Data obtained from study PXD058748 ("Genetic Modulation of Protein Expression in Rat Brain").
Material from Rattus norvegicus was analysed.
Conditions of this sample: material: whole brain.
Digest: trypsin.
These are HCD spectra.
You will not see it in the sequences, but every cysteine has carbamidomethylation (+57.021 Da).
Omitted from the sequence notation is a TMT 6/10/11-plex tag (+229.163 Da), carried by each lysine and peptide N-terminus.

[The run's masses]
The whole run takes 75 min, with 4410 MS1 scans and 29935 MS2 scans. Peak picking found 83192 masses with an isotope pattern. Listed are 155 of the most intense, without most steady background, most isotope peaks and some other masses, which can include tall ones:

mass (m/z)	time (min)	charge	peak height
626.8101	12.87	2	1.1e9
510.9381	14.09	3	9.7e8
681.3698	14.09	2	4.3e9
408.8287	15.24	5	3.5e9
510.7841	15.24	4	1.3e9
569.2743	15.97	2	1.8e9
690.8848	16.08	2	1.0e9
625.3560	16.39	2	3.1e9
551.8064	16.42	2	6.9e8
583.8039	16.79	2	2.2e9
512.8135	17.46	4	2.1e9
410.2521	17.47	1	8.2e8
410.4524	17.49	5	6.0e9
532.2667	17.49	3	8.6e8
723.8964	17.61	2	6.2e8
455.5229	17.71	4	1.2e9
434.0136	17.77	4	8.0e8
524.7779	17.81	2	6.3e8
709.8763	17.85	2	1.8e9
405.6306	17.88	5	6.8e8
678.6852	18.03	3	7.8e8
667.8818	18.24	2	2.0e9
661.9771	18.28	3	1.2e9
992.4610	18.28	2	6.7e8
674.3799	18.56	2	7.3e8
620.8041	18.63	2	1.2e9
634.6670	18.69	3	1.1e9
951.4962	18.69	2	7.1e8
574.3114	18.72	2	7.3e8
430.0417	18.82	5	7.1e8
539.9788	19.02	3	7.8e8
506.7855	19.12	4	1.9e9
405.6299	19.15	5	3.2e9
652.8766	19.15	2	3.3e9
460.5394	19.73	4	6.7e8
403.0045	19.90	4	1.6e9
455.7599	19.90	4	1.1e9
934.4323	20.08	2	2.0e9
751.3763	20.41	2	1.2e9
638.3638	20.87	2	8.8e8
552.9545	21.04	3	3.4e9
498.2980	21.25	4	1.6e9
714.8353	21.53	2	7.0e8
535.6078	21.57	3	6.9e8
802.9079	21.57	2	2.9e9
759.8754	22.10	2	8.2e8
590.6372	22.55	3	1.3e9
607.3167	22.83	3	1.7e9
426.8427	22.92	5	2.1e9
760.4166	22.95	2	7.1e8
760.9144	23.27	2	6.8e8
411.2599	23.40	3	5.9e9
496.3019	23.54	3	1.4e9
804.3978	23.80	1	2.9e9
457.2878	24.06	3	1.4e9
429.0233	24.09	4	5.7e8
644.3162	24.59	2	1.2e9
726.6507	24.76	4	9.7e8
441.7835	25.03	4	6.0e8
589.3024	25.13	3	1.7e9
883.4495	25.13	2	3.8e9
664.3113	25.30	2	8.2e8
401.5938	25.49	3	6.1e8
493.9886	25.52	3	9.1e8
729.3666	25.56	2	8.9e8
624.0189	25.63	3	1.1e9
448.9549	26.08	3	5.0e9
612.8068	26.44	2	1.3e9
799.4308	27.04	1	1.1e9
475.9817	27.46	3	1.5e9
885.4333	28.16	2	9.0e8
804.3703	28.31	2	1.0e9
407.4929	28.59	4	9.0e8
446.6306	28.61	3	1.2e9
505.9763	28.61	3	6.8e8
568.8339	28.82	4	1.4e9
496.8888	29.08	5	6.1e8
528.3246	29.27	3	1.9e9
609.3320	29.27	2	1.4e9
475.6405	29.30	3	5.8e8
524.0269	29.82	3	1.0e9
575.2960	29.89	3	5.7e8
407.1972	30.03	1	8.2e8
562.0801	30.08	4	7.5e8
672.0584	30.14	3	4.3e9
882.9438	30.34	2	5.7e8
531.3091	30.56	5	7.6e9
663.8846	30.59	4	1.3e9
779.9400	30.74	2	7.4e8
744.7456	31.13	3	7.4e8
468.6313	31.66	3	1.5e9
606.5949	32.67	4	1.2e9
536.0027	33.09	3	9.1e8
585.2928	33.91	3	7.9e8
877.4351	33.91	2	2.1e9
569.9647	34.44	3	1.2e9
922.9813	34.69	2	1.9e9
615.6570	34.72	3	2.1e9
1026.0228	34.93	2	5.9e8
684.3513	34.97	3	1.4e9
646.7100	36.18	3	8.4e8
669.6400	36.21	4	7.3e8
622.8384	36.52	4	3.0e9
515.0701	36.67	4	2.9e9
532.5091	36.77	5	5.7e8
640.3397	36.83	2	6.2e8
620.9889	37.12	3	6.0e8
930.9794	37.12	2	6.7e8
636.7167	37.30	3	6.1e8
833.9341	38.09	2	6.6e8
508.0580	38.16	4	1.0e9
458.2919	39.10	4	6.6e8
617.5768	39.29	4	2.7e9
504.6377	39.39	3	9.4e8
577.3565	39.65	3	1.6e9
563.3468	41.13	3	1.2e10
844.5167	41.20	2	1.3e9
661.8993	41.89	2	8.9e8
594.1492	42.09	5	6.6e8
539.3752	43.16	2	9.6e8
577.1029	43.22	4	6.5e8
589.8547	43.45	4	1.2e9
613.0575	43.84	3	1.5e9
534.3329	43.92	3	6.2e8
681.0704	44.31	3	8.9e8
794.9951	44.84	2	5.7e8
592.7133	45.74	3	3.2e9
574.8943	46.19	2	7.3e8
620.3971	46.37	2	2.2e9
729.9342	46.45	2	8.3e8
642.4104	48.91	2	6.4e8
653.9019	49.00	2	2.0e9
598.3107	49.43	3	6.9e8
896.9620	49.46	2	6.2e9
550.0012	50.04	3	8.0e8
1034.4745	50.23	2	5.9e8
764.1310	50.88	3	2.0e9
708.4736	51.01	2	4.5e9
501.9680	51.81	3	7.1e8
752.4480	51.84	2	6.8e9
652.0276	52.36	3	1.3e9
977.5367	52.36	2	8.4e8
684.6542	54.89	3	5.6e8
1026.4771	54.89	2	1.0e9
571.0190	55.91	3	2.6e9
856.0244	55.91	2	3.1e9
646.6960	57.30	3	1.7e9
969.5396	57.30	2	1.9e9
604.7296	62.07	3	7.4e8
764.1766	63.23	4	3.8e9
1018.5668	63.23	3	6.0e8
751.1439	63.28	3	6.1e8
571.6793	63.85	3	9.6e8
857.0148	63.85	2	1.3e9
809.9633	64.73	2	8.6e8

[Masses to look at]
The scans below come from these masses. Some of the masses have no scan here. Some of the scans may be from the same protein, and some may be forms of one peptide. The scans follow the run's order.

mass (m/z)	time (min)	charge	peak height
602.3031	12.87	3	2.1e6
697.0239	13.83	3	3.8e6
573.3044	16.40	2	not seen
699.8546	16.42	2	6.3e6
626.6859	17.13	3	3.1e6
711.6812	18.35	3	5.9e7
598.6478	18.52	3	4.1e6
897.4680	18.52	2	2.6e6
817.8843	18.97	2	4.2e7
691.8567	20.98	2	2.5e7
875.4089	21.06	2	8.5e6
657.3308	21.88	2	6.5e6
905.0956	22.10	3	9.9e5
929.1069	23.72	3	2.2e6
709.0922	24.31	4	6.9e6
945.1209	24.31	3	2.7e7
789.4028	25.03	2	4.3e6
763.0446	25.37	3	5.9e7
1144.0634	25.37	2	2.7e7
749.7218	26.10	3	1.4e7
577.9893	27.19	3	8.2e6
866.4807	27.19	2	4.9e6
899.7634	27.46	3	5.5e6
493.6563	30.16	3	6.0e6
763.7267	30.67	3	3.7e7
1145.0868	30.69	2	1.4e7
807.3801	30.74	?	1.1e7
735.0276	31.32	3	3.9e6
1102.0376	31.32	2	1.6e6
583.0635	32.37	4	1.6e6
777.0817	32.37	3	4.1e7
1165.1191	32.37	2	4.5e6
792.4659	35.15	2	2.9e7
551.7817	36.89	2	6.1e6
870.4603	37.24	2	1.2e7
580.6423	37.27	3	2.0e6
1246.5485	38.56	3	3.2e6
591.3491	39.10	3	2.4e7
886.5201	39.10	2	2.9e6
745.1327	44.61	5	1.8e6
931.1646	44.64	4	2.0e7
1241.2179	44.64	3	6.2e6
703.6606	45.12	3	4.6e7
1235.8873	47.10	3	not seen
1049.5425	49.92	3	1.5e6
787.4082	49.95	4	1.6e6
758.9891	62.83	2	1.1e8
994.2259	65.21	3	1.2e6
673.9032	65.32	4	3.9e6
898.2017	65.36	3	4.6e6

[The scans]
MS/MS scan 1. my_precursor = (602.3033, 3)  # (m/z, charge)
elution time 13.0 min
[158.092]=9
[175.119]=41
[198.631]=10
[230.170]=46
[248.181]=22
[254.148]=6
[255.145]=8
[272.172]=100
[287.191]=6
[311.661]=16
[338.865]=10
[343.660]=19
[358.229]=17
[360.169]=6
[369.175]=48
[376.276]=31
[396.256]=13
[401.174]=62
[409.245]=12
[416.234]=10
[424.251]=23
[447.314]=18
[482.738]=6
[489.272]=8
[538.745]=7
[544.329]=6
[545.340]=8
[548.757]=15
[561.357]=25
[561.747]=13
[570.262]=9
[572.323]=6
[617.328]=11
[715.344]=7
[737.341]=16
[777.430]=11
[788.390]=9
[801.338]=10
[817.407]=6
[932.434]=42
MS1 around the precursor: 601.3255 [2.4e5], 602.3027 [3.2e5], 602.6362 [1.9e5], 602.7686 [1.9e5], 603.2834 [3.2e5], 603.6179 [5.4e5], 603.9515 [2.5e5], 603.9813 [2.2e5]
Identified fragments:
  230.17 intact tag
  287.19 b1
  343.66 b4++
  376.28 y1
  396.26 a2
  401.17 b5++
  424.25 b2
  447.31 y2
  544.33 y3-NH3
  561.36 y3
  737.34 b5-CH4SO
  777.43 y5
  801.34 b5
Best match: GHM[+15.9949]DDLNSENAK
Confidence in the match: 99%

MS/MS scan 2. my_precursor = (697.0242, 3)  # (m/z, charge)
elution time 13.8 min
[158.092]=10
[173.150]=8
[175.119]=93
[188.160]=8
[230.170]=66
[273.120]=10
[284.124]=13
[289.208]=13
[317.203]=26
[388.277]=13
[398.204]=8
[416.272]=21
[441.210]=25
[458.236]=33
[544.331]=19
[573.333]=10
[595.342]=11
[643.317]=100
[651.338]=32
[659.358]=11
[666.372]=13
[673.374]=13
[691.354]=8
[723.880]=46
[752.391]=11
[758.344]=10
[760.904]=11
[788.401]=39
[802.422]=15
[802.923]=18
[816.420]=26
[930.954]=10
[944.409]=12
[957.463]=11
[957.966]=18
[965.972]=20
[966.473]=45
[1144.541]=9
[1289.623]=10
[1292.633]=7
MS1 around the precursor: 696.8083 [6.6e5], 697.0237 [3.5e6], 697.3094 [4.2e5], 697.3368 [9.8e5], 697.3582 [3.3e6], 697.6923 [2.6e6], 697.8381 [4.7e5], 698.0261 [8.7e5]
Identified fragments:
  158.09 y1-NH3
  175.12 y1
  230.17 intact tag
  273.12 y2-NH3
  284.12 int. PAD
  289.21 a1
  317.20 b1
  388.28 a2
  416.27 b2
  441.21 y4-NH3
  458.24 y4
  544.33 b3
  573.33 b6++
  643.32 y6
  651.34 y10++
  659.36 int. EDKG
  666.37 b8++
  673.37 b4
  691.35 parent-NH3+++
  723.88 b9++
  752.39 b10++
  758.34 y7
  788.40 b5
  816.42 b11++
  944.41 y9
Best match: SVQEDKGEDGQPADR
Confidence in the match: 99%

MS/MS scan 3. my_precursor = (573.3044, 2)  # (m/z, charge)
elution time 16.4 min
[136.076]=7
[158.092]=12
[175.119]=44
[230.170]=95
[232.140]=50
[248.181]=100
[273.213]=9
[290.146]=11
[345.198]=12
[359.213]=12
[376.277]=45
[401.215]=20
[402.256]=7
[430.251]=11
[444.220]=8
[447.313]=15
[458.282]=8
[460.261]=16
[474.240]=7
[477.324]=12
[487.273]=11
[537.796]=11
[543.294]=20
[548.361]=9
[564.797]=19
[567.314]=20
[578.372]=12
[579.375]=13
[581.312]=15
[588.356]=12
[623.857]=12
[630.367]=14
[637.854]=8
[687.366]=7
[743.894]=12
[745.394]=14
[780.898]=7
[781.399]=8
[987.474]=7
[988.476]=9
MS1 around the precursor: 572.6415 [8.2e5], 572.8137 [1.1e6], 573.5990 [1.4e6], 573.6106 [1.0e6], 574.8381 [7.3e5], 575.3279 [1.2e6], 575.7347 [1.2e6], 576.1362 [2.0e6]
Identified fragments:
  158.09 y1-NH3
  175.12 y1
  230.17 intact tag
  273.21 a1
  290.15 y2
  402.26 a2
  430.25 b2
  564.80 parent-NH3++
  630.37 b4
Best match: AELSPEDR
Confidence in the match: 85%
Lower-ranked matches: none of these (15%)

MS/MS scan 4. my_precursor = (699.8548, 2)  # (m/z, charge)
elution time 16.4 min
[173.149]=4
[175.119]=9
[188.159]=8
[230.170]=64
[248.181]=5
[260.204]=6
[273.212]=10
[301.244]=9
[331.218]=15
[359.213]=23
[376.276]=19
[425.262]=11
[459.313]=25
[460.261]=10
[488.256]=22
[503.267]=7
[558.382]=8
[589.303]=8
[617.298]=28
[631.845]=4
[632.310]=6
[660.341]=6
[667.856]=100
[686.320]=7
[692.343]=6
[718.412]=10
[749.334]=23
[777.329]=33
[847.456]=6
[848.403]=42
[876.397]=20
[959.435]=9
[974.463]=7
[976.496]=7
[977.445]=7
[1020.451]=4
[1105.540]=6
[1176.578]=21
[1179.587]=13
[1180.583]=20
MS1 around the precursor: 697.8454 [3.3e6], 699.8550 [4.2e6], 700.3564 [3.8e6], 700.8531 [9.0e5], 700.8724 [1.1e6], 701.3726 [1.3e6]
Identified fragments:
  230.17 intact tag
  331.22 a1
  359.21 b1
  376.28 y1
  459.31 y2-CH4SO
  460.26 a2
  488.26 b2
  558.38 y3-CH4SO
  589.30 a3
  617.30 b3
  667.86 parent-CH4SO++
  718.41 y4-CH4SO
  749.33 a4
  777.33 b4
  847.46 y5-CH4SO
  848.40 a5
  876.40 b5
  959.44 b6-CH4SO
  976.50 y6-CH4SO
Best match: EEECVM[+15.9949]K
Confidence in the match: 99%

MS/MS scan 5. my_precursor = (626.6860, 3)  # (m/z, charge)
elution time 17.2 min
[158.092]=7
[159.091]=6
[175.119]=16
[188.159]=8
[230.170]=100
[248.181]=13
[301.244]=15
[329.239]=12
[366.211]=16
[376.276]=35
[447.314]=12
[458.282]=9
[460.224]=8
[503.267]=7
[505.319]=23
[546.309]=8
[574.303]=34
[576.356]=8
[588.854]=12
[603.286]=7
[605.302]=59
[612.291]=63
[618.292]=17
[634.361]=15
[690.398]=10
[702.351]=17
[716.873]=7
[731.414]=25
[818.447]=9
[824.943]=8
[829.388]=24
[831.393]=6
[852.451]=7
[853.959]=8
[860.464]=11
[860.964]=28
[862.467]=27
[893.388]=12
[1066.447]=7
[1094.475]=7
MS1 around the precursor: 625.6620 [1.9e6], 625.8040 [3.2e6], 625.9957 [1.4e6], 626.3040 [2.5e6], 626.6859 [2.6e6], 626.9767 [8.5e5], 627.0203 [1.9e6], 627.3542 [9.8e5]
Identified fragments:
  230.17 intact tag
  301.24 a1
  329.24 b1
  376.28 y1
  447.31 y2
  458.28 b2
  576.36 y3
  588.85 y6++
  690.40 y4
  702.35 b4
  831.39 b5
Best match: VEEDEKNEAK
Confidence in the match: 99%

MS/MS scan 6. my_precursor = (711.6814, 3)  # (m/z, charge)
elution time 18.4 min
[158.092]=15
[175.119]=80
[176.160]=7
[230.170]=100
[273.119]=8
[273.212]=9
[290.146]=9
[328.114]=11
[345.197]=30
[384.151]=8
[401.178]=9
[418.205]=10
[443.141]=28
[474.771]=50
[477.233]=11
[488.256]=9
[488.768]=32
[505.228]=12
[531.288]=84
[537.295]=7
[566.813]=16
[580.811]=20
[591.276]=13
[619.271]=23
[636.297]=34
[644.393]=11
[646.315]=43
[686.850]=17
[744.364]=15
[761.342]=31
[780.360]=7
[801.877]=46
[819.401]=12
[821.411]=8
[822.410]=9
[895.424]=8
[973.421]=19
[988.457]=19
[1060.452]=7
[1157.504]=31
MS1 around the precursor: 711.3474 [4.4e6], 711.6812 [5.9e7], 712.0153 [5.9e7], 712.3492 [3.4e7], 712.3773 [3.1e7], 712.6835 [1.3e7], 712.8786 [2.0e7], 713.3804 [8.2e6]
Identified fragments:
  158.09 y1-NH3
  175.12 y1
  230.17 intact tag
  273.12 y2-NH3
  290.15 y2
  328.11 int. PDD
  345.20 b1
  401.18 y3-NH3
  418.21 y3
  443.14 int. PDDD
  477.23 a2
  488.77 b4++
  505.23 b2
  531.29 y4
  537.30 b5++
  580.81 b6++
  591.28 a3
  619.27 b3
  646.32 y5
  686.85 b8++
  744.36 b9++
  761.34 y6
  801.88 b10++
  973.42 y8
  1060.45 y9
  1157.50 y10
Best match: DCNKPSPDDDIQDR
Confidence in the match: 99%

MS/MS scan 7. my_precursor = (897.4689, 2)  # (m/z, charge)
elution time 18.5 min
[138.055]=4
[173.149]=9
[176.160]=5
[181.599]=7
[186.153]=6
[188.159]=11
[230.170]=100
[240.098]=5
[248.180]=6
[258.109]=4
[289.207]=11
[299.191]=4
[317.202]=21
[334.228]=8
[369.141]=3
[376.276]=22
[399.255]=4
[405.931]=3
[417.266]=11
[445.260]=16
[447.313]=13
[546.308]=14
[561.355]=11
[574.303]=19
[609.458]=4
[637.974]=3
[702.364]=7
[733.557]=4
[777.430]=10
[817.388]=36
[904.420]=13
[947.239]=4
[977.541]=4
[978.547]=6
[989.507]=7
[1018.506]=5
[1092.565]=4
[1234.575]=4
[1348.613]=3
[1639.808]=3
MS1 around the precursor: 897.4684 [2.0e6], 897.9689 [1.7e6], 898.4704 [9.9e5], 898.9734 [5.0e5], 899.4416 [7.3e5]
Identified fragments:
  230.17 intact tag
  240.10 int. QE-H2O
  258.11 int. QE
  289.21 a1
  317.20 b1
  376.28 y1
  417.27 a2
  445.26 b2
  447.31 y2
  546.31 a3
  561.36 y3
  574.30 b3
  702.36 b4
  777.43 y5
  817.39 b5
  904.42 b6
  977.54 y7
  1092.57 y8
Best match: SQEQDSLSENAK
Confidence in the match: 99%

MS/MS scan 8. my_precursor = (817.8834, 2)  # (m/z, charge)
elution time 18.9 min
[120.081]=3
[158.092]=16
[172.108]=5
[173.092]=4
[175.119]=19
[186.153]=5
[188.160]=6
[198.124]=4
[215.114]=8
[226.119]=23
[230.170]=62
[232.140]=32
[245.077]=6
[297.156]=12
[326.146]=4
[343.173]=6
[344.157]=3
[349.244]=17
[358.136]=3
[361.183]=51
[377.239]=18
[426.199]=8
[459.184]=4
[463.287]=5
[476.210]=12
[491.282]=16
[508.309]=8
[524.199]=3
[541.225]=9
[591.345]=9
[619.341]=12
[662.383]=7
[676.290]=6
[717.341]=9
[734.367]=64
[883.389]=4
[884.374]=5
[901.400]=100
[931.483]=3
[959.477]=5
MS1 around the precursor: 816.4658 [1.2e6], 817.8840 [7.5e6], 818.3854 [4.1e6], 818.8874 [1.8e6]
Identified fragments:
  120.08 immonium F
  158.09 y1-NH3
  175.12 y1
  198.12 int. PQ-CO
  215.11 y2-NH3
  226.12 int. PQ
  230.17 intact tag
  232.14 y2
  245.08 int. ED
  297.16 int. PQA
  343.17 y3-H2O
  344.16 y3-NH3
  349.24 a1
  358.14 int. NQD
  361.18 y3
  377.24 b1
  426.20 int. PQAE
  459.18 y4-NH3
  463.29 a2
  476.21 y4
  491.28 b2
  541.23 int. PQAED
  591.35 a3
  619.34 b3
  676.29 y6
  717.34 b4-NH3
  734.37 b4
  883.39 y8-H2O
  884.37 y8-NH3
  901.40 y8
  931.48 a6
  959.48 b6
Best match: FNQDPQAEDEGR
Confidence in the match: 99%

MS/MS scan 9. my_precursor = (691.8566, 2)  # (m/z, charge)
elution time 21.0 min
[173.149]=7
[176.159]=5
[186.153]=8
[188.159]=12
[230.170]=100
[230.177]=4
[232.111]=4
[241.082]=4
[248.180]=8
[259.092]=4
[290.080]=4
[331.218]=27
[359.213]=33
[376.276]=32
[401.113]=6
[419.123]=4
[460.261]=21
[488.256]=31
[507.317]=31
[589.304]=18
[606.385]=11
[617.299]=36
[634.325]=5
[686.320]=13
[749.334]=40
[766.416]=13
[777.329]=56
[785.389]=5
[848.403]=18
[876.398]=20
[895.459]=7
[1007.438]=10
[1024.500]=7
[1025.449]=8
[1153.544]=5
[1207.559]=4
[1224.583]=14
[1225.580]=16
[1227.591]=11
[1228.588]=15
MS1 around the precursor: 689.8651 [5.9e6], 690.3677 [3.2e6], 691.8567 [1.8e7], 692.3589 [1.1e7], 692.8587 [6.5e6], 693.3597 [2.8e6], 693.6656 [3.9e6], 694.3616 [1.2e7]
Relative to scan 4, this peptide measures about 16.00 Da lighter. Shared peaks include scan 4's b1, b2, b3, b4, b5 and y1.
Identified fragments:
  230.17 intact tag
  241.08 int. EE-H2O
  259.09 int. EE
  290.08 int. EC
  331.22 a1
  359.21 b1
  376.28 y1
  401.11 int. EEC-H2O
  419.12 int. EEC
  460.26 a2
  488.26 b2
  507.32 y2
  589.30 a3
  606.39 y3
  617.30 b3
  749.33 a4
  766.42 y4
  777.33 b4
  848.40 a5
  876.40 b5
  895.46 y5
  1007.44 b6
  1024.50 y6
Best match: EEECVMK
Confidence in the match: 99%

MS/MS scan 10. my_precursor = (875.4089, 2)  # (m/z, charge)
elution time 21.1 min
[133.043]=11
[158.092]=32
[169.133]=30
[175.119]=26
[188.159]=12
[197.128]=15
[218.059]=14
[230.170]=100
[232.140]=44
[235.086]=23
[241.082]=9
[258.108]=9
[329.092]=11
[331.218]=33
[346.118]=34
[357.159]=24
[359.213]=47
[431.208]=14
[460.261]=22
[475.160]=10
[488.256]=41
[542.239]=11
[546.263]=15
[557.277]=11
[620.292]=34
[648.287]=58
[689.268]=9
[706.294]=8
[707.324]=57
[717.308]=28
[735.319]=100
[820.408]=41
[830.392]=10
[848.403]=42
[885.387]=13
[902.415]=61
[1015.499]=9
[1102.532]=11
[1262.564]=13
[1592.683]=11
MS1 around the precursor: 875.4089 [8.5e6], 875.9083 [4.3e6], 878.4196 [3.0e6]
Identified fragments:
  133.04 immonium C(cam)
  158.09 y1-NH3
  169.13 int. PV-CO
  175.12 y1
  197.13 int. PV
  218.06 int. CG
  230.17 intact tag
  232.14 y2
  258.11 int. QE
  331.22 a1
  346.12 int. CGQ
  357.16 int. PVC
  359.21 b1
  460.26 a2
  475.16 int. CGQE
  488.26 b2
  542.24 int. PVCGQ
  546.26 y5
  620.29 a3
  648.29 b3
  689.27 y6-NH3
  706.29 y6
  707.32 a4
  717.31 b4-H2O
  735.32 b4
  820.41 a5
  830.39 b5-H2O
  848.40 b5
  885.39 y8-NH3
  902.42 y8
  1015.50 y9
  1102.53 y10
  1262.56 y11
Best match: EECSIPVCGQEGR
Confidence in the match: 99%

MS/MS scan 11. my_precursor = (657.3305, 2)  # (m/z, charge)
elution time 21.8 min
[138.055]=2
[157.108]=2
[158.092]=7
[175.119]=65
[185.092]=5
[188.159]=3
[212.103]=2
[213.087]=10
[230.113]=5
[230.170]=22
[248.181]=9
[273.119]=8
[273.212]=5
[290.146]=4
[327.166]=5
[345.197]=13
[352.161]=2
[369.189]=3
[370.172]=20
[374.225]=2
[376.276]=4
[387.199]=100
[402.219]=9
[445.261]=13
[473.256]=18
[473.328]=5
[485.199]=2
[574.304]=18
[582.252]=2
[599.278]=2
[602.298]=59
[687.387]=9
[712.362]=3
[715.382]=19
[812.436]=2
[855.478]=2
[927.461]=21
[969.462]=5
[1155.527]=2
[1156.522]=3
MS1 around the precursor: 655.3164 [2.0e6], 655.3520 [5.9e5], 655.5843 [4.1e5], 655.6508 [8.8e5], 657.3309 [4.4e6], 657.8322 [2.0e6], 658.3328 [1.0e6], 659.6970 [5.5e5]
Identified fragments:
  157.11 y1-H2O
  158.09 y1-NH3
  175.12 y1
  185.09 int. PD-CO
  213.09 int. PD
  230.17 intact tag
  273.12 y2-NH3
  290.15 y2
  345.20 b1
  369.19 y3-H2O
  370.17 y3-NH3
  374.23 a2
  387.20 y3
  402.22 b2
  445.26 a3
  473.26 b3
  485.20 y4-NH3
  574.30 a4
  582.25 y5-NH3
  599.28 y5
  602.30 b4
  687.39 a5
  712.36 y6
  715.38 b5
  812.44 b6
  927.46 b7
  969.46 y9
Best match: DGAELPDPDR
Confidence in the match: 99%

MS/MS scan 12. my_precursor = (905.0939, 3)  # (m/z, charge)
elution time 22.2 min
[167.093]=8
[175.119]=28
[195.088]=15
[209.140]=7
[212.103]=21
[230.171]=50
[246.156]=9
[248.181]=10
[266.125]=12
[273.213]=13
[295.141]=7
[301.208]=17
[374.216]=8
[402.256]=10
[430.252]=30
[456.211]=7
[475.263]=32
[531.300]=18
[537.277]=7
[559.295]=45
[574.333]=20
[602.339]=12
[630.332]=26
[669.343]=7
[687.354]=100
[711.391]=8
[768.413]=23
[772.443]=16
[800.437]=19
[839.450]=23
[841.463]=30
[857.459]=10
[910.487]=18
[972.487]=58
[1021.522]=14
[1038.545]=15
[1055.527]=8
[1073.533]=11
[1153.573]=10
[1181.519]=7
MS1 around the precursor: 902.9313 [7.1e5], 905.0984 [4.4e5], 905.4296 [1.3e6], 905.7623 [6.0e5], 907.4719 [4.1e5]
Identified fragments:
  167.09 int. GH-CO
  175.12 y1
  195.09 int. GH
  212.10 int. PN
  230.17 intact tag
  246.16 y2
  266.13 int. AGH
  273.21 a1
  301.21 b1
  374.22 y3
  402.26 a2
  430.25 b2
  475.26 y4
  531.30 a3
  559.30 b3
  574.33 y5
  602.34 a4
  630.33 b4
  669.34 b5-H2O
  687.35 b5
  711.39 y6
  768.41 y7
  772.44 a6
  800.44 b6
  839.45 y8
  857.46 b7
  910.49 y9
  972.49 b8
  1021.52 y10-NH3
  1038.55 y10
  1055.53 b9-H2O
  1073.53 b9
  1153.57 y11
Best match: AEEAGIGDTPNM[+15.9949]EDQAAGHVTQAR
Confidence in the match: 99%

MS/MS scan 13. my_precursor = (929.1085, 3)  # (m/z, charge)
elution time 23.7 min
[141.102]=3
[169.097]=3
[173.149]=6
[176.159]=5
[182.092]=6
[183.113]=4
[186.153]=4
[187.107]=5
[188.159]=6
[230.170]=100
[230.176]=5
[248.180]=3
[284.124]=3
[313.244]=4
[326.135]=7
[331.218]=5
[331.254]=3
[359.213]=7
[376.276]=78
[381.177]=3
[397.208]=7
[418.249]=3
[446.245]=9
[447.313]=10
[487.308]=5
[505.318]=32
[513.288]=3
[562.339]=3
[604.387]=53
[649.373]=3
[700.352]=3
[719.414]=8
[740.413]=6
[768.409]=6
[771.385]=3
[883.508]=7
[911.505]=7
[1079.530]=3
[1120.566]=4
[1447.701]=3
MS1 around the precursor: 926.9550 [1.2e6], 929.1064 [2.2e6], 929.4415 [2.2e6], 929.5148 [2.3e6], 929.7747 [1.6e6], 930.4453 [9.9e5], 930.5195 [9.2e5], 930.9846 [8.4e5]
Identified fragments:
  230.17 intact tag
  284.12 int. PAD
  331.22 a1
  359.21 b1
  376.28 y1
  381.18 int. PPAD
  418.25 a2
  446.25 b2
  447.31 y2
  562.34 y3
  649.37 y4
  740.41 a5
  768.41 b5
  1120.57 y9
Best match: ESPPQPPADDGSEEPGSETSDAK
Confidence in the match: 90%

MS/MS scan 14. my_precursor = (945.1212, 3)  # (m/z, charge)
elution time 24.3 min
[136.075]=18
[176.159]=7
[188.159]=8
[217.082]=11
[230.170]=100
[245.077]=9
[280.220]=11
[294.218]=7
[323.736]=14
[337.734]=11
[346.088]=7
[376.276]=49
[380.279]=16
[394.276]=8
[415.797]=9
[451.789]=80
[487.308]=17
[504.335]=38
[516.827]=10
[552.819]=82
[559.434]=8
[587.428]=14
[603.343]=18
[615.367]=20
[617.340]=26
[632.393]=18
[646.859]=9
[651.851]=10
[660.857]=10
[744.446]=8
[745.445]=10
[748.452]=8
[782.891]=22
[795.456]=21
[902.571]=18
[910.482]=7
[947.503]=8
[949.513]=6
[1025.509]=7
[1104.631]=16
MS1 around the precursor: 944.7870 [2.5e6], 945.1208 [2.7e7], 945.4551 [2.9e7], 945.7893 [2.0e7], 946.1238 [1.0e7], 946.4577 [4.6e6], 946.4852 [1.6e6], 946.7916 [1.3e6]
Identified fragments:
  136.08 immonium Y
  217.08 int. ES
  230.17 intact tag
  245.08 int. DE
  294.22 b1++
  337.73 b2++
  346.09 int. DDD
  376.28 y1
  394.28 b3++
  451.79 b4++
  487.31 y2-NH3
  504.34 y2
  552.82 b6++
  559.43 a1
  587.43 b1
  615.37 y3-NH3
  617.34 b7++
  632.39 y3
  651.85 b8-H2O++
  660.86 b8++
  782.89 b10++
  795.46 y4
  902.57 b4
  910.48 y5
  1025.51 y6
  1104.63 b6
Best match: KSLDSDESEDEDDDYQQK
Confidence in the match: 99%

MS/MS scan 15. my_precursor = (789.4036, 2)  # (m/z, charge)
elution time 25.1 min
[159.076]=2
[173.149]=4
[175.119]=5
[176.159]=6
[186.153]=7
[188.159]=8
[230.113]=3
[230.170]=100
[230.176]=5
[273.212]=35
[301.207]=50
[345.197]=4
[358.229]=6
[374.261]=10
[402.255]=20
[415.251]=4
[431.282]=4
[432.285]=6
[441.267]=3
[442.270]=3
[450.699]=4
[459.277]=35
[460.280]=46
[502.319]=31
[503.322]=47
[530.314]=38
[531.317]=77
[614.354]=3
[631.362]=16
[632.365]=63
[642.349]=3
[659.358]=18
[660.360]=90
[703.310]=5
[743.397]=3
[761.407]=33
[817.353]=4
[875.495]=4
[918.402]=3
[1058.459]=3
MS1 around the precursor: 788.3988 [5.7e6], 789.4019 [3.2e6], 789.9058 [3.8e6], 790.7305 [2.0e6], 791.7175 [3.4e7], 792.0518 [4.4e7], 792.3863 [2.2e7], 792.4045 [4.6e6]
Identified fragments:
  175.12 y1
  230.17 intact tag
  345.20 b1
  703.31 b4
  817.35 b5
  875.50 y8
  918.40 b6
  1058.46 b8-H2O
Best match: DNEDNTASILTR
Confidence in the match: 90%

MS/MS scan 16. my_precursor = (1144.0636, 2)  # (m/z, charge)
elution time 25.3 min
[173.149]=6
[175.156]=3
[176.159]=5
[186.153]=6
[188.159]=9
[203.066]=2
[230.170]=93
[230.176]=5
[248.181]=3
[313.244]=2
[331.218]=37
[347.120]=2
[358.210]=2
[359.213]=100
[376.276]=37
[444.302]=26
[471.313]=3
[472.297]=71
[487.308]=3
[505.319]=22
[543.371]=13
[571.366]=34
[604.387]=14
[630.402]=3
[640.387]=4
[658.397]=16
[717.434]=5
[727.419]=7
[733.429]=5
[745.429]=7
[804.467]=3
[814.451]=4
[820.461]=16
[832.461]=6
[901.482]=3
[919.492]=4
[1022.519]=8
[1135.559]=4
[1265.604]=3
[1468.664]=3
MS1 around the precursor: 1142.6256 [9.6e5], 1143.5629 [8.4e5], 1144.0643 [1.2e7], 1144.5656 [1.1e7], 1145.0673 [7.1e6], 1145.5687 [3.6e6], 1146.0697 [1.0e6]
Identified fragments:
  203.07 int. SD
  230.17 intact tag
  331.22 a1
  347.12 int. SGSD
  359.21 b1
  376.28 y1
  444.30 a2
  472.30 b2
  487.31 y2-H2O
  505.32 y2
  543.37 a3
  571.37 b3
  604.39 y3
  630.40 a4
  640.39 b4-H2O
  658.40 b4
  717.43 a5
  727.42 b5-H2O
  733.43 y4
  745.43 b5
  804.47 a6
  814.45 b6-H2O
  820.46 y5
  832.46 b6
  901.48 b7-H2O
  919.49 b7
  1022.52 y7
  1135.56 parent-NH3++
  1265.60 b11
Best match: ELVSSSSSGSDSDSEVEK
Confidence in the match: 99%

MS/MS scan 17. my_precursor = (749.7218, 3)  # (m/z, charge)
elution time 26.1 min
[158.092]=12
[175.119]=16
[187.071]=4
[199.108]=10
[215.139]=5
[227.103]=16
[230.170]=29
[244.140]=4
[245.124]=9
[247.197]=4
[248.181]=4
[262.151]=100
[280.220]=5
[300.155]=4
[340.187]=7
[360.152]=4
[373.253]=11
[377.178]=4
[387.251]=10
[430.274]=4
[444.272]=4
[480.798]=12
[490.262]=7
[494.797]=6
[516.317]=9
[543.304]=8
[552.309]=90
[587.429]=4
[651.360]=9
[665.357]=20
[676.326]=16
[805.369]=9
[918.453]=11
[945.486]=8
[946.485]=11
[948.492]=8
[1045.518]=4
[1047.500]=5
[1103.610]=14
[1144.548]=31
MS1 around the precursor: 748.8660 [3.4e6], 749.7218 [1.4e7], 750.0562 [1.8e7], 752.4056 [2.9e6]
Identified fragments:
  158.09 y1-NH3
  175.12 y1
  187.07 int. GE
  199.11 int. PE-CO
  227.10 int. PE
  230.17 intact tag
  244.14 y2-H2O
  245.12 y2-NH3
  262.15 y2
  300.16 int. LEG
  340.19 int. PEL
  360.15 y3-NH3
  377.18 y3
  387.25 b3++
  444.27 b5++
  490.26 y4
  494.80 b6++
  543.30 b7-H2O++
  552.31 b7++
  587.43 b1
  665.36 b9++
  676.33 y6
  805.37 y7
  918.45 y8
  1047.50 y9
  1103.61 b7
  1144.55 y10
Best match: KGEGGTDPELEGELDSR
Confidence in the match: 99%

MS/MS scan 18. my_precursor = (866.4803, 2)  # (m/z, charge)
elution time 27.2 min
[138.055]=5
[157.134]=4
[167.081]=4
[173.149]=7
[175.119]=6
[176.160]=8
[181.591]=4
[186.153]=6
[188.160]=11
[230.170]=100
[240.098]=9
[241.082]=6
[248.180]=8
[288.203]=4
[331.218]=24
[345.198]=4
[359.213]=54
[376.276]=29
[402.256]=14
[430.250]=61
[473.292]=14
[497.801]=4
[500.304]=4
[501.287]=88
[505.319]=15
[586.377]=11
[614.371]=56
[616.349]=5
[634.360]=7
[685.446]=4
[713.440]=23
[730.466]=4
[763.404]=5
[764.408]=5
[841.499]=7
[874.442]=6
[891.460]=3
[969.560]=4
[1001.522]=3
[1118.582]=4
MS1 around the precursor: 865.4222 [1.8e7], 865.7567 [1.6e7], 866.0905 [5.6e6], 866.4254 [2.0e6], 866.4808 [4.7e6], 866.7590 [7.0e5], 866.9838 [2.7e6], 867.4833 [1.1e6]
Identified fragments:
  230.17 intact tag
  331.22 a1
  359.21 b1
  376.28 y1
  402.26 a2
  430.25 b2
  473.29 a3
  501.29 b3
  505.32 y2
  586.38 a4
  614.37 b4
  616.35 y3-H2O
  634.36 y3
  685.45 a5
  713.44 b5
  763.40 y4
  841.50 b6
  874.44 y5-NH3
  891.46 y5
  969.56 b7
  1118.58 y7
Best match: EAALVQQEEEK
Confidence in the match: 99%

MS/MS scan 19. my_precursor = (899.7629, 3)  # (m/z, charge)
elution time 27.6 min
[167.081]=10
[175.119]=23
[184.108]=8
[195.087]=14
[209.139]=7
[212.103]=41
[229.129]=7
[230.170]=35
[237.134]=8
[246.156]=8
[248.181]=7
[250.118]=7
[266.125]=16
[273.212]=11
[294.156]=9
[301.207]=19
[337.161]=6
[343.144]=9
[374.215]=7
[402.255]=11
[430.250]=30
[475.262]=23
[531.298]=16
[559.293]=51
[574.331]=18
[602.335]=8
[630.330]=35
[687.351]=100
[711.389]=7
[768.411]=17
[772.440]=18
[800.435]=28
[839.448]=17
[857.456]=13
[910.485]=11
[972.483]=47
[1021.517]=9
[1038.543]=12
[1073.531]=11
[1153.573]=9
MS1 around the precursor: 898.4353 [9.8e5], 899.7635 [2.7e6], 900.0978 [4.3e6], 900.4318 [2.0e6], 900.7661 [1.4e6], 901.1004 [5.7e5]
Compared with scan 12, this peptide measures about 15.99 Da lighter. Shared peaks include scan 12's y4, y5, y6, y7, y8, y9, y10 and y11.
Identified fragments:
  175.12 y1
  184.11 int. PN-CO
  195.09 int. GH
  209.14 int. HV-CO
  212.10 int. PN
  229.13 y2-NH3
  230.17 intact tag
  237.13 int. HV
  246.16 y2
  266.13 int. AGH
  273.21 a1
  294.16 int. GHV
  301.21 b1
  337.16 int. AAGH
  343.14 int. PNM
  374.22 y3
  402.26 a2
  430.25 b2
  475.26 y4
  531.30 a3
  559.29 b3
  574.33 y5
  602.34 a4
  630.33 b4
  687.35 b5
  711.39 y6
  768.41 y7
  772.44 a6
  800.44 b6
  839.45 y8
  857.46 b7
  910.49 y9
  972.48 b8
  1021.52 y10-NH3
  1038.54 y10
  1073.53 b9
  1153.57 y11
Best match: AEEAGIGDTPNMEDQAAGHVTQAR
Confidence in the match: 99%

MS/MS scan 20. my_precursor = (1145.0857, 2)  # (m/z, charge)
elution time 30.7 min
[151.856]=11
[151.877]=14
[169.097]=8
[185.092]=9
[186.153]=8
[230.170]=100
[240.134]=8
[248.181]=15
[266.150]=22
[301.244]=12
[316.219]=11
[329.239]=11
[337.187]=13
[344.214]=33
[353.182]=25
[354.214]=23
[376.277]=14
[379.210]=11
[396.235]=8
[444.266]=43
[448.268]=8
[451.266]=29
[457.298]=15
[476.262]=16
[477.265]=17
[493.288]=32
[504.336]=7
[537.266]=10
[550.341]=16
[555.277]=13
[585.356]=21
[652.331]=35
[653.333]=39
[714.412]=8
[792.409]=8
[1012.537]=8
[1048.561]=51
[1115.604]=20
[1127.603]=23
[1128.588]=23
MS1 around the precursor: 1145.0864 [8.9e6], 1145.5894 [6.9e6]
Identified fragments:
  230.17 intact tag
  316.22 a1
  344.21 b1
  376.28 y1
  457.30 b2
  504.34 y2
  585.36 b3
Best match: NLQLEEEEQNEAEQK
Confidence in the match: 90%

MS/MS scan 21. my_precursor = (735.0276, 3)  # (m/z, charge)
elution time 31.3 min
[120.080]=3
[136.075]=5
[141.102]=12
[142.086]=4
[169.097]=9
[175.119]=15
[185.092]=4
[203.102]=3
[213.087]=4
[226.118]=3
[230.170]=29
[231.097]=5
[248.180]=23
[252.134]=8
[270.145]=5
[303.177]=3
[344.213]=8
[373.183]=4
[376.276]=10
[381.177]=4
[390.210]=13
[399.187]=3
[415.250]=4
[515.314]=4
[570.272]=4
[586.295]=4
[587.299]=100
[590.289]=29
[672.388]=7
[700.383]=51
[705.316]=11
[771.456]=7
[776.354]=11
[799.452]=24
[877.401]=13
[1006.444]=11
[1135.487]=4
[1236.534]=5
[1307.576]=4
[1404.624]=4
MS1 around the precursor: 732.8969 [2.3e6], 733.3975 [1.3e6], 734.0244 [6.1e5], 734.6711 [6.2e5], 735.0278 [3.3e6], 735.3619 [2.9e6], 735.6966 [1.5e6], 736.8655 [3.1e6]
Identified fragments:
  141.10 int. PA-CO
  169.10 int. PA
  175.12 y1
  203.10 int. TE-CO
  213.09 int. TE-H2O
  230.17 intact tag
  231.10 int. TE
  252.13 int. PAT-H2O
  270.15 int. PAT
  303.18 y3
  344.21 b1
  373.18 y4-NH3
  390.21 y4
  399.19 int. PATE
  415.25 b2
  570.27 b4-NH3
  587.30 b4
  590.29 y6
  672.39 a5
  700.38 b5
  705.32 y7
  771.46 a6
  776.35 y8
  799.45 b6
  877.40 y9
  1006.44 y10
  1135.49 y11
  1236.53 y12
  1307.58 y13
  1404.62 y14
Best match: NAGDLVPATEETADAESGAR
Confidence in the match: 99%

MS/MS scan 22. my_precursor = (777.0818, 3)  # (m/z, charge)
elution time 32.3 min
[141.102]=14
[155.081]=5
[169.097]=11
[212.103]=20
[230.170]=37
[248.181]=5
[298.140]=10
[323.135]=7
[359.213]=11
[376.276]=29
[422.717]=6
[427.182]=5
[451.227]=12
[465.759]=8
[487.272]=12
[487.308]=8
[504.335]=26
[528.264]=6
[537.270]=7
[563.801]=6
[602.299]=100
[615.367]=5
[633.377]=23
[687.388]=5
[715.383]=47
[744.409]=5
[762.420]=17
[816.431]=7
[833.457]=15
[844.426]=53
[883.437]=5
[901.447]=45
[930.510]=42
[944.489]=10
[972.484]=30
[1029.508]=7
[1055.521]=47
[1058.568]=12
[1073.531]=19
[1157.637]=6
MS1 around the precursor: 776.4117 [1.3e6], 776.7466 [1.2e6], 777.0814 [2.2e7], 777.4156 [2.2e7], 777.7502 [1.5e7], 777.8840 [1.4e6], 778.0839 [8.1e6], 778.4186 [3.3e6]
Identified fragments:
  141.10 int. AP-CO
  169.10 int. AP
  230.17 intact tag
  298.14 int. PAE
  359.21 b1
  376.28 y1
  427.18 int. PAEE
  465.76 y6++
  487.27 b2
  487.31 y2-NH3
  504.34 y2
  602.30 b3
  615.37 y3-H2O
  633.38 y3
  687.39 a4
  715.38 b4
  744.41 y4-H2O
  762.42 y4
  816.43 y5-NH3
  833.46 y5
  844.43 b5
  883.44 b6-H2O
  901.45 b6
  930.51 y6
  944.49 a7
  972.48 b7
  1055.52 b8-H2O
  1058.57 y8
  1073.53 b8
  1157.64 y9
Best match: EQDLEGATVVGAPAEEQK
Confidence in the match: 99%

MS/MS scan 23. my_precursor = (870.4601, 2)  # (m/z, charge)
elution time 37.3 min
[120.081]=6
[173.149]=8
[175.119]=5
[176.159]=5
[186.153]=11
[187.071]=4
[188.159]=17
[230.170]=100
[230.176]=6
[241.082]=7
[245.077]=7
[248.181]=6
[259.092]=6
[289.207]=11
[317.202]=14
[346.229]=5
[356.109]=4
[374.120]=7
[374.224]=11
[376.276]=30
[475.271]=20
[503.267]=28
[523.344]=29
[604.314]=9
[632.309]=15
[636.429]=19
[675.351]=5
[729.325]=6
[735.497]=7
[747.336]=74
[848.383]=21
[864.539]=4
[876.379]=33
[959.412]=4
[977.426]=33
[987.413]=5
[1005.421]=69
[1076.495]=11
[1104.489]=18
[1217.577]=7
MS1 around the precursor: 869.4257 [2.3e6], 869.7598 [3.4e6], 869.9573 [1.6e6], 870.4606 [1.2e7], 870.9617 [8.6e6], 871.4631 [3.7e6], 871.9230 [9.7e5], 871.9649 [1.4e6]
Identified fragments:
  120.08 immonium F
  187.07 int. GE
  230.17 intact tag
  241.08 int. EE-H2O
  245.08 int. ED
  259.09 int. EE
  289.21 a1
  317.20 b1
  346.23 a2
  356.11 int. EED-H2O
  374.12 int. EED
  374.22 b2
  376.28 y1
  475.27 a3
  503.27 b3
  523.34 y2
  604.31 a4
  632.31 b4
  636.43 y3
  729.33 b5-H2O
  735.50 y4
  747.34 b5
  848.38 a6
  864.54 y5
  876.38 b6
  977.43 a7
  987.41 b7-H2O
  1005.42 b7
  1076.50 a8
  1104.49 b8
  1217.58 b9
Best match: SGEEDEEVLFK
Confidence in the match: 99%

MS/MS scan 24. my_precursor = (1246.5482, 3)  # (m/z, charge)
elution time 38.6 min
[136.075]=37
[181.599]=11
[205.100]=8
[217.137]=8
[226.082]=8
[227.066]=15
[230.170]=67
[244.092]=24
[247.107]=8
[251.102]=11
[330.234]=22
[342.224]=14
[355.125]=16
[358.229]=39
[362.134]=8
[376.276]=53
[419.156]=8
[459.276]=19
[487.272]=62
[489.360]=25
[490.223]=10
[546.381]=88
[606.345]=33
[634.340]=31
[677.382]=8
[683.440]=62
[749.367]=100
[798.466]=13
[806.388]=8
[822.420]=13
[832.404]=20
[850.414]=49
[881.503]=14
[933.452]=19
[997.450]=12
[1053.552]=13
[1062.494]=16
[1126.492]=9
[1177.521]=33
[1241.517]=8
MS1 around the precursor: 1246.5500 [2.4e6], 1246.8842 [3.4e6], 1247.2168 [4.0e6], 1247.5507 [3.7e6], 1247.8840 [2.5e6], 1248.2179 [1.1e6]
Identified fragments:
  136.08 immonium Y
  230.17 intact tag
  244.09 int. DQ
  330.23 a1
  342.22 y4++
  358.23 b1
  376.28 y1
  459.28 a2
  487.27 b2
  489.36 y2
  546.38 y3
  606.35 a3
  634.34 b3
  683.44 y4
  749.37 b4
  798.47 y5
  822.42 a5
  832.40 b5-H2O
  850.41 b5
  933.45 b6-CH4SO
  997.45 b6
  1062.49 b7-CH4SO
  1126.49 b7
  1177.52 b8-CH4SO
  1241.52 b8
Best match: QEFDTM[+15.9949]EDQAGDYTM[+15.9949]LQDQEGDMDHGLK
Confidence in the match: 50%
Lower-ranked matches: QEFDTM[+15.9949]EDQAGDYTMLQDQEGDM[+15.9949]DHGLK (40%)

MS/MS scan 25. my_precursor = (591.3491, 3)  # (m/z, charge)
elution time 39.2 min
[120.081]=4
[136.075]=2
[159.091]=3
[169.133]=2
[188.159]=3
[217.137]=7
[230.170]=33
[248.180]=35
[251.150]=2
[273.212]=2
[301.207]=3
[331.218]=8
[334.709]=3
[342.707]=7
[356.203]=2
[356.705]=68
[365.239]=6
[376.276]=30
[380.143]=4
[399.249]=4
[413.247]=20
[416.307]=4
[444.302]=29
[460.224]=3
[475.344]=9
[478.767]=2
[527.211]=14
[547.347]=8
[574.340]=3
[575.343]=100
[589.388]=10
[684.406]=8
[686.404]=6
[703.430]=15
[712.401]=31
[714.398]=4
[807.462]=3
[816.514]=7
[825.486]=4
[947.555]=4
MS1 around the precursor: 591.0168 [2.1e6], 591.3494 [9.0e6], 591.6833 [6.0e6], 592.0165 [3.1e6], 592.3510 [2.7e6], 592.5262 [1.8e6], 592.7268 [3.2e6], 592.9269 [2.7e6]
Identified fragments:
  230.17 intact tag
  251.15 int. HL
  331.22 b1
  356.71 b4++
  376.28 y1
  413.25 b5++
  416.31 a2
  444.30 b2
  475.34 y2
  478.77 b6++
  547.35 a3
  575.34 b3
  589.39 y3
  684.41 a4
  686.40 y4-NH3
  703.43 y4
  712.40 b4
  816.51 y5
  825.49 b5
  947.56 y6
Best match: TIMHLMINNVK
Confidence in the match: 99%

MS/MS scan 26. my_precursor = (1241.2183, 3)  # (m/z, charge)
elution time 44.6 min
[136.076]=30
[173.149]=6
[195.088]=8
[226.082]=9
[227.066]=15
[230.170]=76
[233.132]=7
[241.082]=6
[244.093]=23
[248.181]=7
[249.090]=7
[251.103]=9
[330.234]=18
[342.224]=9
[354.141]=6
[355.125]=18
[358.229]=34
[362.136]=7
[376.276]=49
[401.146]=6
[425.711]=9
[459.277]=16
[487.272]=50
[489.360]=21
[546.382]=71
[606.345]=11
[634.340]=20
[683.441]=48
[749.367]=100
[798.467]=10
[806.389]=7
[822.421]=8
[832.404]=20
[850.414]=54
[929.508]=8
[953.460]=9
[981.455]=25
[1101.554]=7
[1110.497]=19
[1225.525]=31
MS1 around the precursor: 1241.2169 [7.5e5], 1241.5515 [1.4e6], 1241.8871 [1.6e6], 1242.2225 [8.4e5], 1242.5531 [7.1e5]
Identified fragments:
  136.08 immonium Y
  195.09 int. HG
  230.17 intact tag
  244.09 int. DQ
  249.09 int. TM[+15.9949]
  330.23 a1
  342.22 y4++
  358.23 b1
  362.14 int. TME
  376.28 y1
  459.28 a2
  487.27 b2
  489.36 y2
  546.38 y3
  606.35 a3
  634.34 b3
  683.44 y4
  749.37 b4
  798.47 y5
  822.42 a5
  832.40 b5-H2O
  850.41 b5
  929.51 y6
  953.46 a6
  981.46 b6
  1101.55 y8
  1110.50 b7
  1225.53 b8
Best match: QEFDTMEDQAGDYTM[+15.9949]LQDQEGDMDHGLK
Confidence in the match: 99%

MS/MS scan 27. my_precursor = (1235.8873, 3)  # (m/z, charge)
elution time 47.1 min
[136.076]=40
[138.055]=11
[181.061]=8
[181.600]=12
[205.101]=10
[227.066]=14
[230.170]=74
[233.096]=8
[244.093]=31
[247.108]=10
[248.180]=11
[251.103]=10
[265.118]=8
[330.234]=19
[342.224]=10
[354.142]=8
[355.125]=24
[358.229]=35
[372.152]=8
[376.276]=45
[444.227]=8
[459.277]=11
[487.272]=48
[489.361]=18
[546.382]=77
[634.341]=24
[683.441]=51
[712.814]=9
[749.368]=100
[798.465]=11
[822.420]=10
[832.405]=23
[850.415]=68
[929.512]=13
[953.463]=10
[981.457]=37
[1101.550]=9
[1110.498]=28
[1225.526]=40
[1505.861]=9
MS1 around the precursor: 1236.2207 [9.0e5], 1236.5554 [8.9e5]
Compared with scan 26, this peptide measures about 15.99 Da lighter. Recurring here: scan 26's y1, y2, y3, y4, y4++, y5, y6 and y8.
Identified fragments:
  136.08 immonium Y
  205.10 int. TM-CO
  230.17 intact tag
  233.10 int. TM
  244.09 int. DQ
  247.11 int. YT-H2O
  265.12 int. YT
  330.23 a1
  342.22 y4++
  358.23 b1
  372.15 int. QDQ
  376.28 y1
  459.28 a2
  487.27 b2
  489.36 y2
  546.38 y3
  634.34 b3
  683.44 y4
  749.37 b4
  798.47 y5
  822.42 a5
  832.41 b5-H2O
  850.42 b5
  929.51 y6
  953.46 a6
  981.46 b6
  1101.55 y8
  1110.50 b7
  1225.53 b8
Best match: QEFDTMEDQAGDYTMLQDQEGDMDHGLK
Confidence in the match: 99%

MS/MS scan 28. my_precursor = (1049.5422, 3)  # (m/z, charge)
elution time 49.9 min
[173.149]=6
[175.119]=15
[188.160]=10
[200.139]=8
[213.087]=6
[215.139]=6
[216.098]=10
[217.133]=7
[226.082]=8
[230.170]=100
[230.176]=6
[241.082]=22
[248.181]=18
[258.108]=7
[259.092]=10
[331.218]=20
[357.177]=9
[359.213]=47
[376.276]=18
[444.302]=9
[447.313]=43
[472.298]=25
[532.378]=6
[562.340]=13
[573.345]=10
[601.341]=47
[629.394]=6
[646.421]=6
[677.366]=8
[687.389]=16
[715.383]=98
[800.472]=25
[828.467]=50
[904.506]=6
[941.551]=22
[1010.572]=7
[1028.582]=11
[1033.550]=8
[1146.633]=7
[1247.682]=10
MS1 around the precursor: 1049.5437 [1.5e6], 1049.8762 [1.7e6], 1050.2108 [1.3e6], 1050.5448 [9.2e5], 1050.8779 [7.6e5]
Identified fragments:
  175.12 y1
  215.14 int. LT
  216.10 int. SQ
  230.17 intact tag
  241.08 int. EE-H2O
  258.11 int. QE
  259.09 int. EE
  331.22 a1
  357.18 int. LEN
  359.21 b1
  444.30 a2
  472.30 b2
  532.38 y2
  573.35 a3
  601.34 b3
  629.39 y3-NH3
  646.42 y3
  687.39 a4
  715.38 b4
  800.47 a5
  828.47 b5
  904.51 y5
  941.55 b6
  1010.57 b7-H2O
  1028.58 b7
  1033.55 y6
  1146.63 y7
  1247.68 y8
Best match: ELENLLSQEEEENLTLEEENKR
Confidence in the match: 99%

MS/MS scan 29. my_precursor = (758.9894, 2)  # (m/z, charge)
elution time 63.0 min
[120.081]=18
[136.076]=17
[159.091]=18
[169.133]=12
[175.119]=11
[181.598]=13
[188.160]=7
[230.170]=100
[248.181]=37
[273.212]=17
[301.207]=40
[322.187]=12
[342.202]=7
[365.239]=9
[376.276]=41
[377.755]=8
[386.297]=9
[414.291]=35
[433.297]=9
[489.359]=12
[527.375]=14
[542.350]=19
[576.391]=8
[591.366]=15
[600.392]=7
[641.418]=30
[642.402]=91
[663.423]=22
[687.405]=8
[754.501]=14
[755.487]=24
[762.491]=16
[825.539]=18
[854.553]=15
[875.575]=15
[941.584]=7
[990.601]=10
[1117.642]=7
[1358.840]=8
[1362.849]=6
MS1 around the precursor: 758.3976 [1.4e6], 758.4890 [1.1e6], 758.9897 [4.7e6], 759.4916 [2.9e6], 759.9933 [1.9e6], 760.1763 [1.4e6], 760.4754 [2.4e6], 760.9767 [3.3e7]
Identified fragments:
  230.17 intact tag
  273.21 a1
  301.21 b1
  342.20 int. LLD
  376.28 y1
  386.30 a2
  414.29 b2
  489.36 y2
  527.38 b3
  576.39 y3
  642.40 b4
  663.42 y4
  755.49 b5
  762.49 y5
  854.55 b6
  875.58 y6
  941.58 b7
  990.60 y7
Best match: ALLDIVSSLK
Confidence in the match: 99%

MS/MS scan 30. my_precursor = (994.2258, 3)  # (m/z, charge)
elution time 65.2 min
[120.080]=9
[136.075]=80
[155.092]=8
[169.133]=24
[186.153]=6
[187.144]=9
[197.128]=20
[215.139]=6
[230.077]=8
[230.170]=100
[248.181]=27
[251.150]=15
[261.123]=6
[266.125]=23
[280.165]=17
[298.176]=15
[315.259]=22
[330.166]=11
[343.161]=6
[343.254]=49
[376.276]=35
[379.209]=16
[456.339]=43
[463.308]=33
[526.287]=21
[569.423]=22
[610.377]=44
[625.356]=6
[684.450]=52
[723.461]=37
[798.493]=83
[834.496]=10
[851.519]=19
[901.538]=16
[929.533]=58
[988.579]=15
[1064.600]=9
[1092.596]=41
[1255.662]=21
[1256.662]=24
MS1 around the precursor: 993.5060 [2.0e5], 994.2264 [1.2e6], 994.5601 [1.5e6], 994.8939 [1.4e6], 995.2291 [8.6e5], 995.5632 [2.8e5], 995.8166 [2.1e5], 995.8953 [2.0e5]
Identified fragments:
  120.08 immonium F
  136.08 immonium Y
  169.13 int. PV-CO
  187.14 int. TL-CO
  197.13 int. PV
  215.14 int. TL
  230.08 int. DN
  230.17 intact tag
  251.15 int. LH
  261.12 int. YP
  266.13 int. HQ
  280.17 int. PVT-H2O
  298.18 int. PVT
  315.26 a1
  330.17 int. TLD
  343.16 int. IDN
  343.25 b1
  376.28 y1
  379.21 int. LHQ
  456.34 b2
  463.31 y2
  526.29 int. PVTLD
  569.42 b3
  610.38 y3
  625.36 int. PVTLDV
  684.45 b4
  723.46 y4
  798.49 b5
  834.50 y5-NH3
  851.52 y5
  901.54 a6
  929.53 b6
  988.58 y6
  1064.60 a7
  1092.60 b7
  1255.66 b8
  1256.66 b8 iso1
Best match: IIIDNMYYPVTLDVLHQIFSK
Confidence in the match: 99%

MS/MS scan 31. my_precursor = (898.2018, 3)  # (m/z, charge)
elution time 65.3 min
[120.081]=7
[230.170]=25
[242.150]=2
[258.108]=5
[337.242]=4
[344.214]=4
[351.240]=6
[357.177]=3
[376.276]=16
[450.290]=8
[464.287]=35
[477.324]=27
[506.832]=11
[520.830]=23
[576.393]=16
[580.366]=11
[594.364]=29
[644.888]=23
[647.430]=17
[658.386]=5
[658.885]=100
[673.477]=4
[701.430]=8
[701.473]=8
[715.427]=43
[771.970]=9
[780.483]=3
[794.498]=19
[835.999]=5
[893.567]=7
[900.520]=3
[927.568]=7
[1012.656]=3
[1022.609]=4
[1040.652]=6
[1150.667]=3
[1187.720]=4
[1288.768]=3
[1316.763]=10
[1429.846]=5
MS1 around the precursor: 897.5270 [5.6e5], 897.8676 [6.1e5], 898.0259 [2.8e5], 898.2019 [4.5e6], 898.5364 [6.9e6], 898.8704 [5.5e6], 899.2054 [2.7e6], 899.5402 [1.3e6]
Identified fragments:
  120.08 immonium F
  230.17 intact tag
  242.15 int. IQ
  258.11 int. QE
  344.21 b1
  351.24 b2++
  357.18 int. QEV
  376.28 y1
  464.29 b4++
  477.32 y2
  520.83 b5++
  576.39 y3
  594.36 b6++
  647.43 y4
  658.89 b7++
  673.48 a2
  701.47 b2
  715.43 b8++
  771.97 b9++
  794.50 y5
  836.00 b10++
  893.57 y6
  900.52 b11++
  927.57 b4
  1012.66 a5
  1022.61 y7
  1040.65 b5
  1150.67 y8
  1187.72 b6
  1288.77 a7
  1316.76 b7
  1429.85 b8
Best match: NKPEIFELIQEVFAVTK
Confidence in the match: 99%

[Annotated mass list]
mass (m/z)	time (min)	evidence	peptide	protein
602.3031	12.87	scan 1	GHM[+15.9949]DDLNSENAK	Golgb1
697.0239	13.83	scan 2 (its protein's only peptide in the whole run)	SVQEDKGEDGQPADR	Wdr4 (rests on one peptide)
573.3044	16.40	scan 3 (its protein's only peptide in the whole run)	AELSPEDR	Ccdc167 (rests on one peptide)
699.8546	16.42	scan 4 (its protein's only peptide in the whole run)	EEECVM[+15.9949]K	Ptk2b (rests on one peptide)
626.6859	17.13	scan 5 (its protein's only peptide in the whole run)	VEEDEKNEAK	Tmie (rests on one peptide)
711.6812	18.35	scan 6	DCNKPSPDDDIQDR	Cp
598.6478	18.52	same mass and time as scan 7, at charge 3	SQEQDSLSENAK	Golgb1
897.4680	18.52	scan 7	SQEQDSLSENAK	Golgb1
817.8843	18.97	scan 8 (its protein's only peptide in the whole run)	FNQDPQAEDEGR	Ate1 (rests on one peptide)
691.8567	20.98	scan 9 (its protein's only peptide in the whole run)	EEECVMK	Ptk2b (rests on one peptide)
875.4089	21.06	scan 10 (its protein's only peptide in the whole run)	EECSIPVCGQEGR	F2 (rests on one peptide)
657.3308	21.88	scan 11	DGAELPDPDR	Cadm2
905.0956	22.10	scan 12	AEEAGIGDTPNM[+15.9949]EDQAAGHVTQAR	a variant or close relative of Mapt
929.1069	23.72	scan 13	ESPPQPPADDGSEEPGSETSDAK	Mapt
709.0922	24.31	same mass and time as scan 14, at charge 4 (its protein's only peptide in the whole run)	KSLDSDESEDEDDDYQQK	Pdap1 (rests on one peptide)
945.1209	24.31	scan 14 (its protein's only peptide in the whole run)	KSLDSDESEDEDDDYQQK	Pdap1 (rests on one peptide)
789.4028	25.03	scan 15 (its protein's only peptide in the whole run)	DNEDNTASILTR	Cdh18 (rests on one peptide)
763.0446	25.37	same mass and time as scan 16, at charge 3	ELVSSSSSGSDSDSEVEK	Sub1
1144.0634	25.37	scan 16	ELVSSSSSGSDSDSEVEK	Sub1
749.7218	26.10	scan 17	KGEGGTDPELEGELDSR	Anapc2
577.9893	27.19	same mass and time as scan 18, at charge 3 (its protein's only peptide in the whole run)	EAALVQQEEEK	Sart3 (rests on one peptide)
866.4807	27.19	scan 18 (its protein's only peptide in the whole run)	EAALVQQEEEK	Sart3 (rests on one peptide)
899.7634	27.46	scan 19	AEEAGIGDTPNMEDQAAGHVTQAR	a variant or close relative of Mapt
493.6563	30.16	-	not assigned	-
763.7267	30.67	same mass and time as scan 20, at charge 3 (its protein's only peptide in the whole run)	NLQLEEEEQNEAEQK	Nub1 (rests on one peptide)
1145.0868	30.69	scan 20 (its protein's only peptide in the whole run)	NLQLEEEEQNEAEQK	Nub1 (rests on one peptide)
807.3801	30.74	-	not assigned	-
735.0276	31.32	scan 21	NAGDLVPATEETADAESGAR	Cdkn2aip
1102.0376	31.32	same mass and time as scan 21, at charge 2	NAGDLVPATEETADAESGAR	Cdkn2aip
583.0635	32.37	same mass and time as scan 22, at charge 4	EQDLEGATVVGAPAEEQK	Mapt
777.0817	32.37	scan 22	EQDLEGATVVGAPAEEQK	Mapt
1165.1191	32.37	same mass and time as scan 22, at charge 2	EQDLEGATVVGAPAEEQK	Mapt
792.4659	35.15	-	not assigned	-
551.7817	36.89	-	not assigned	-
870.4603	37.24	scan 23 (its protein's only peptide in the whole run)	SGEEDEEVLFK	Ranbp2 (rests on one peptide)
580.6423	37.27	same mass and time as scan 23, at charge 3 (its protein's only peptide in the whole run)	SGEEDEEVLFK	Ranbp2 (rests on one peptide)
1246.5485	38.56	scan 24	QEFDTM[+15.9949]EDQAGDYTM[+15.9949]LQDQEGDMDHGLK (site uncertain)	Mapt
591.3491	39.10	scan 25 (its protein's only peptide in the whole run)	TIMHLMINNVK	Dnm3 (rests on one peptide)
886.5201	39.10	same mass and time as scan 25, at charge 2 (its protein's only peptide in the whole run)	TIMHLMINNVK	Dnm3 (rests on one peptide)
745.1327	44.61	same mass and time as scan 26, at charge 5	QEFDTMEDQAGDYTM[+15.9949]LQDQEGDMDHGLK	Mapt
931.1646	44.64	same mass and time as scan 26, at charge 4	QEFDTMEDQAGDYTM[+15.9949]LQDQEGDMDHGLK	Mapt
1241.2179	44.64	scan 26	QEFDTMEDQAGDYTM[+15.9949]LQDQEGDMDHGLK	Mapt
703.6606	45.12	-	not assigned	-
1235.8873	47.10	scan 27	QEFDTMEDQAGDYTMLQDQEGDMDHGLK	Mapt
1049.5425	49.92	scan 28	ELENLLSQEEEENLTLEEENKR	Golgb1
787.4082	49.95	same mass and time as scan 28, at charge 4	ELENLLSQEEEENLTLEEENKR	Golgb1
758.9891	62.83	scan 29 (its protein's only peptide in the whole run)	ALLDIVSSLK	Fads2 (rests on one peptide)
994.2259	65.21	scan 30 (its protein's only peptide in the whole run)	IIIDNMYYPVTLDVLHQIFSK	Ptbp2 (rests on one peptide)
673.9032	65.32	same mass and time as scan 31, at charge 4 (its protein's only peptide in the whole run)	NKPEIFELIQEVFAVTK	Unc13a (rests on one peptide)
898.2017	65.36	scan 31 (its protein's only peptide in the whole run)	NKPEIFELIQEVFAVTK	Unc13a (rests on one peptide)

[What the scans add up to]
- Scans 1, 7 and 28: 3 peptides of Golgin B1 (Golgb1, G3V6A8). These scans cover residues 1774-1785, 2389-2410 and 2494-2505 of its 3228 residues.
- Scans 12, 13, 19, 22, 24, 26 and 27: 4 peptides of Microtubule-associated protein tau (Mapt, P19332) or of its close relatives.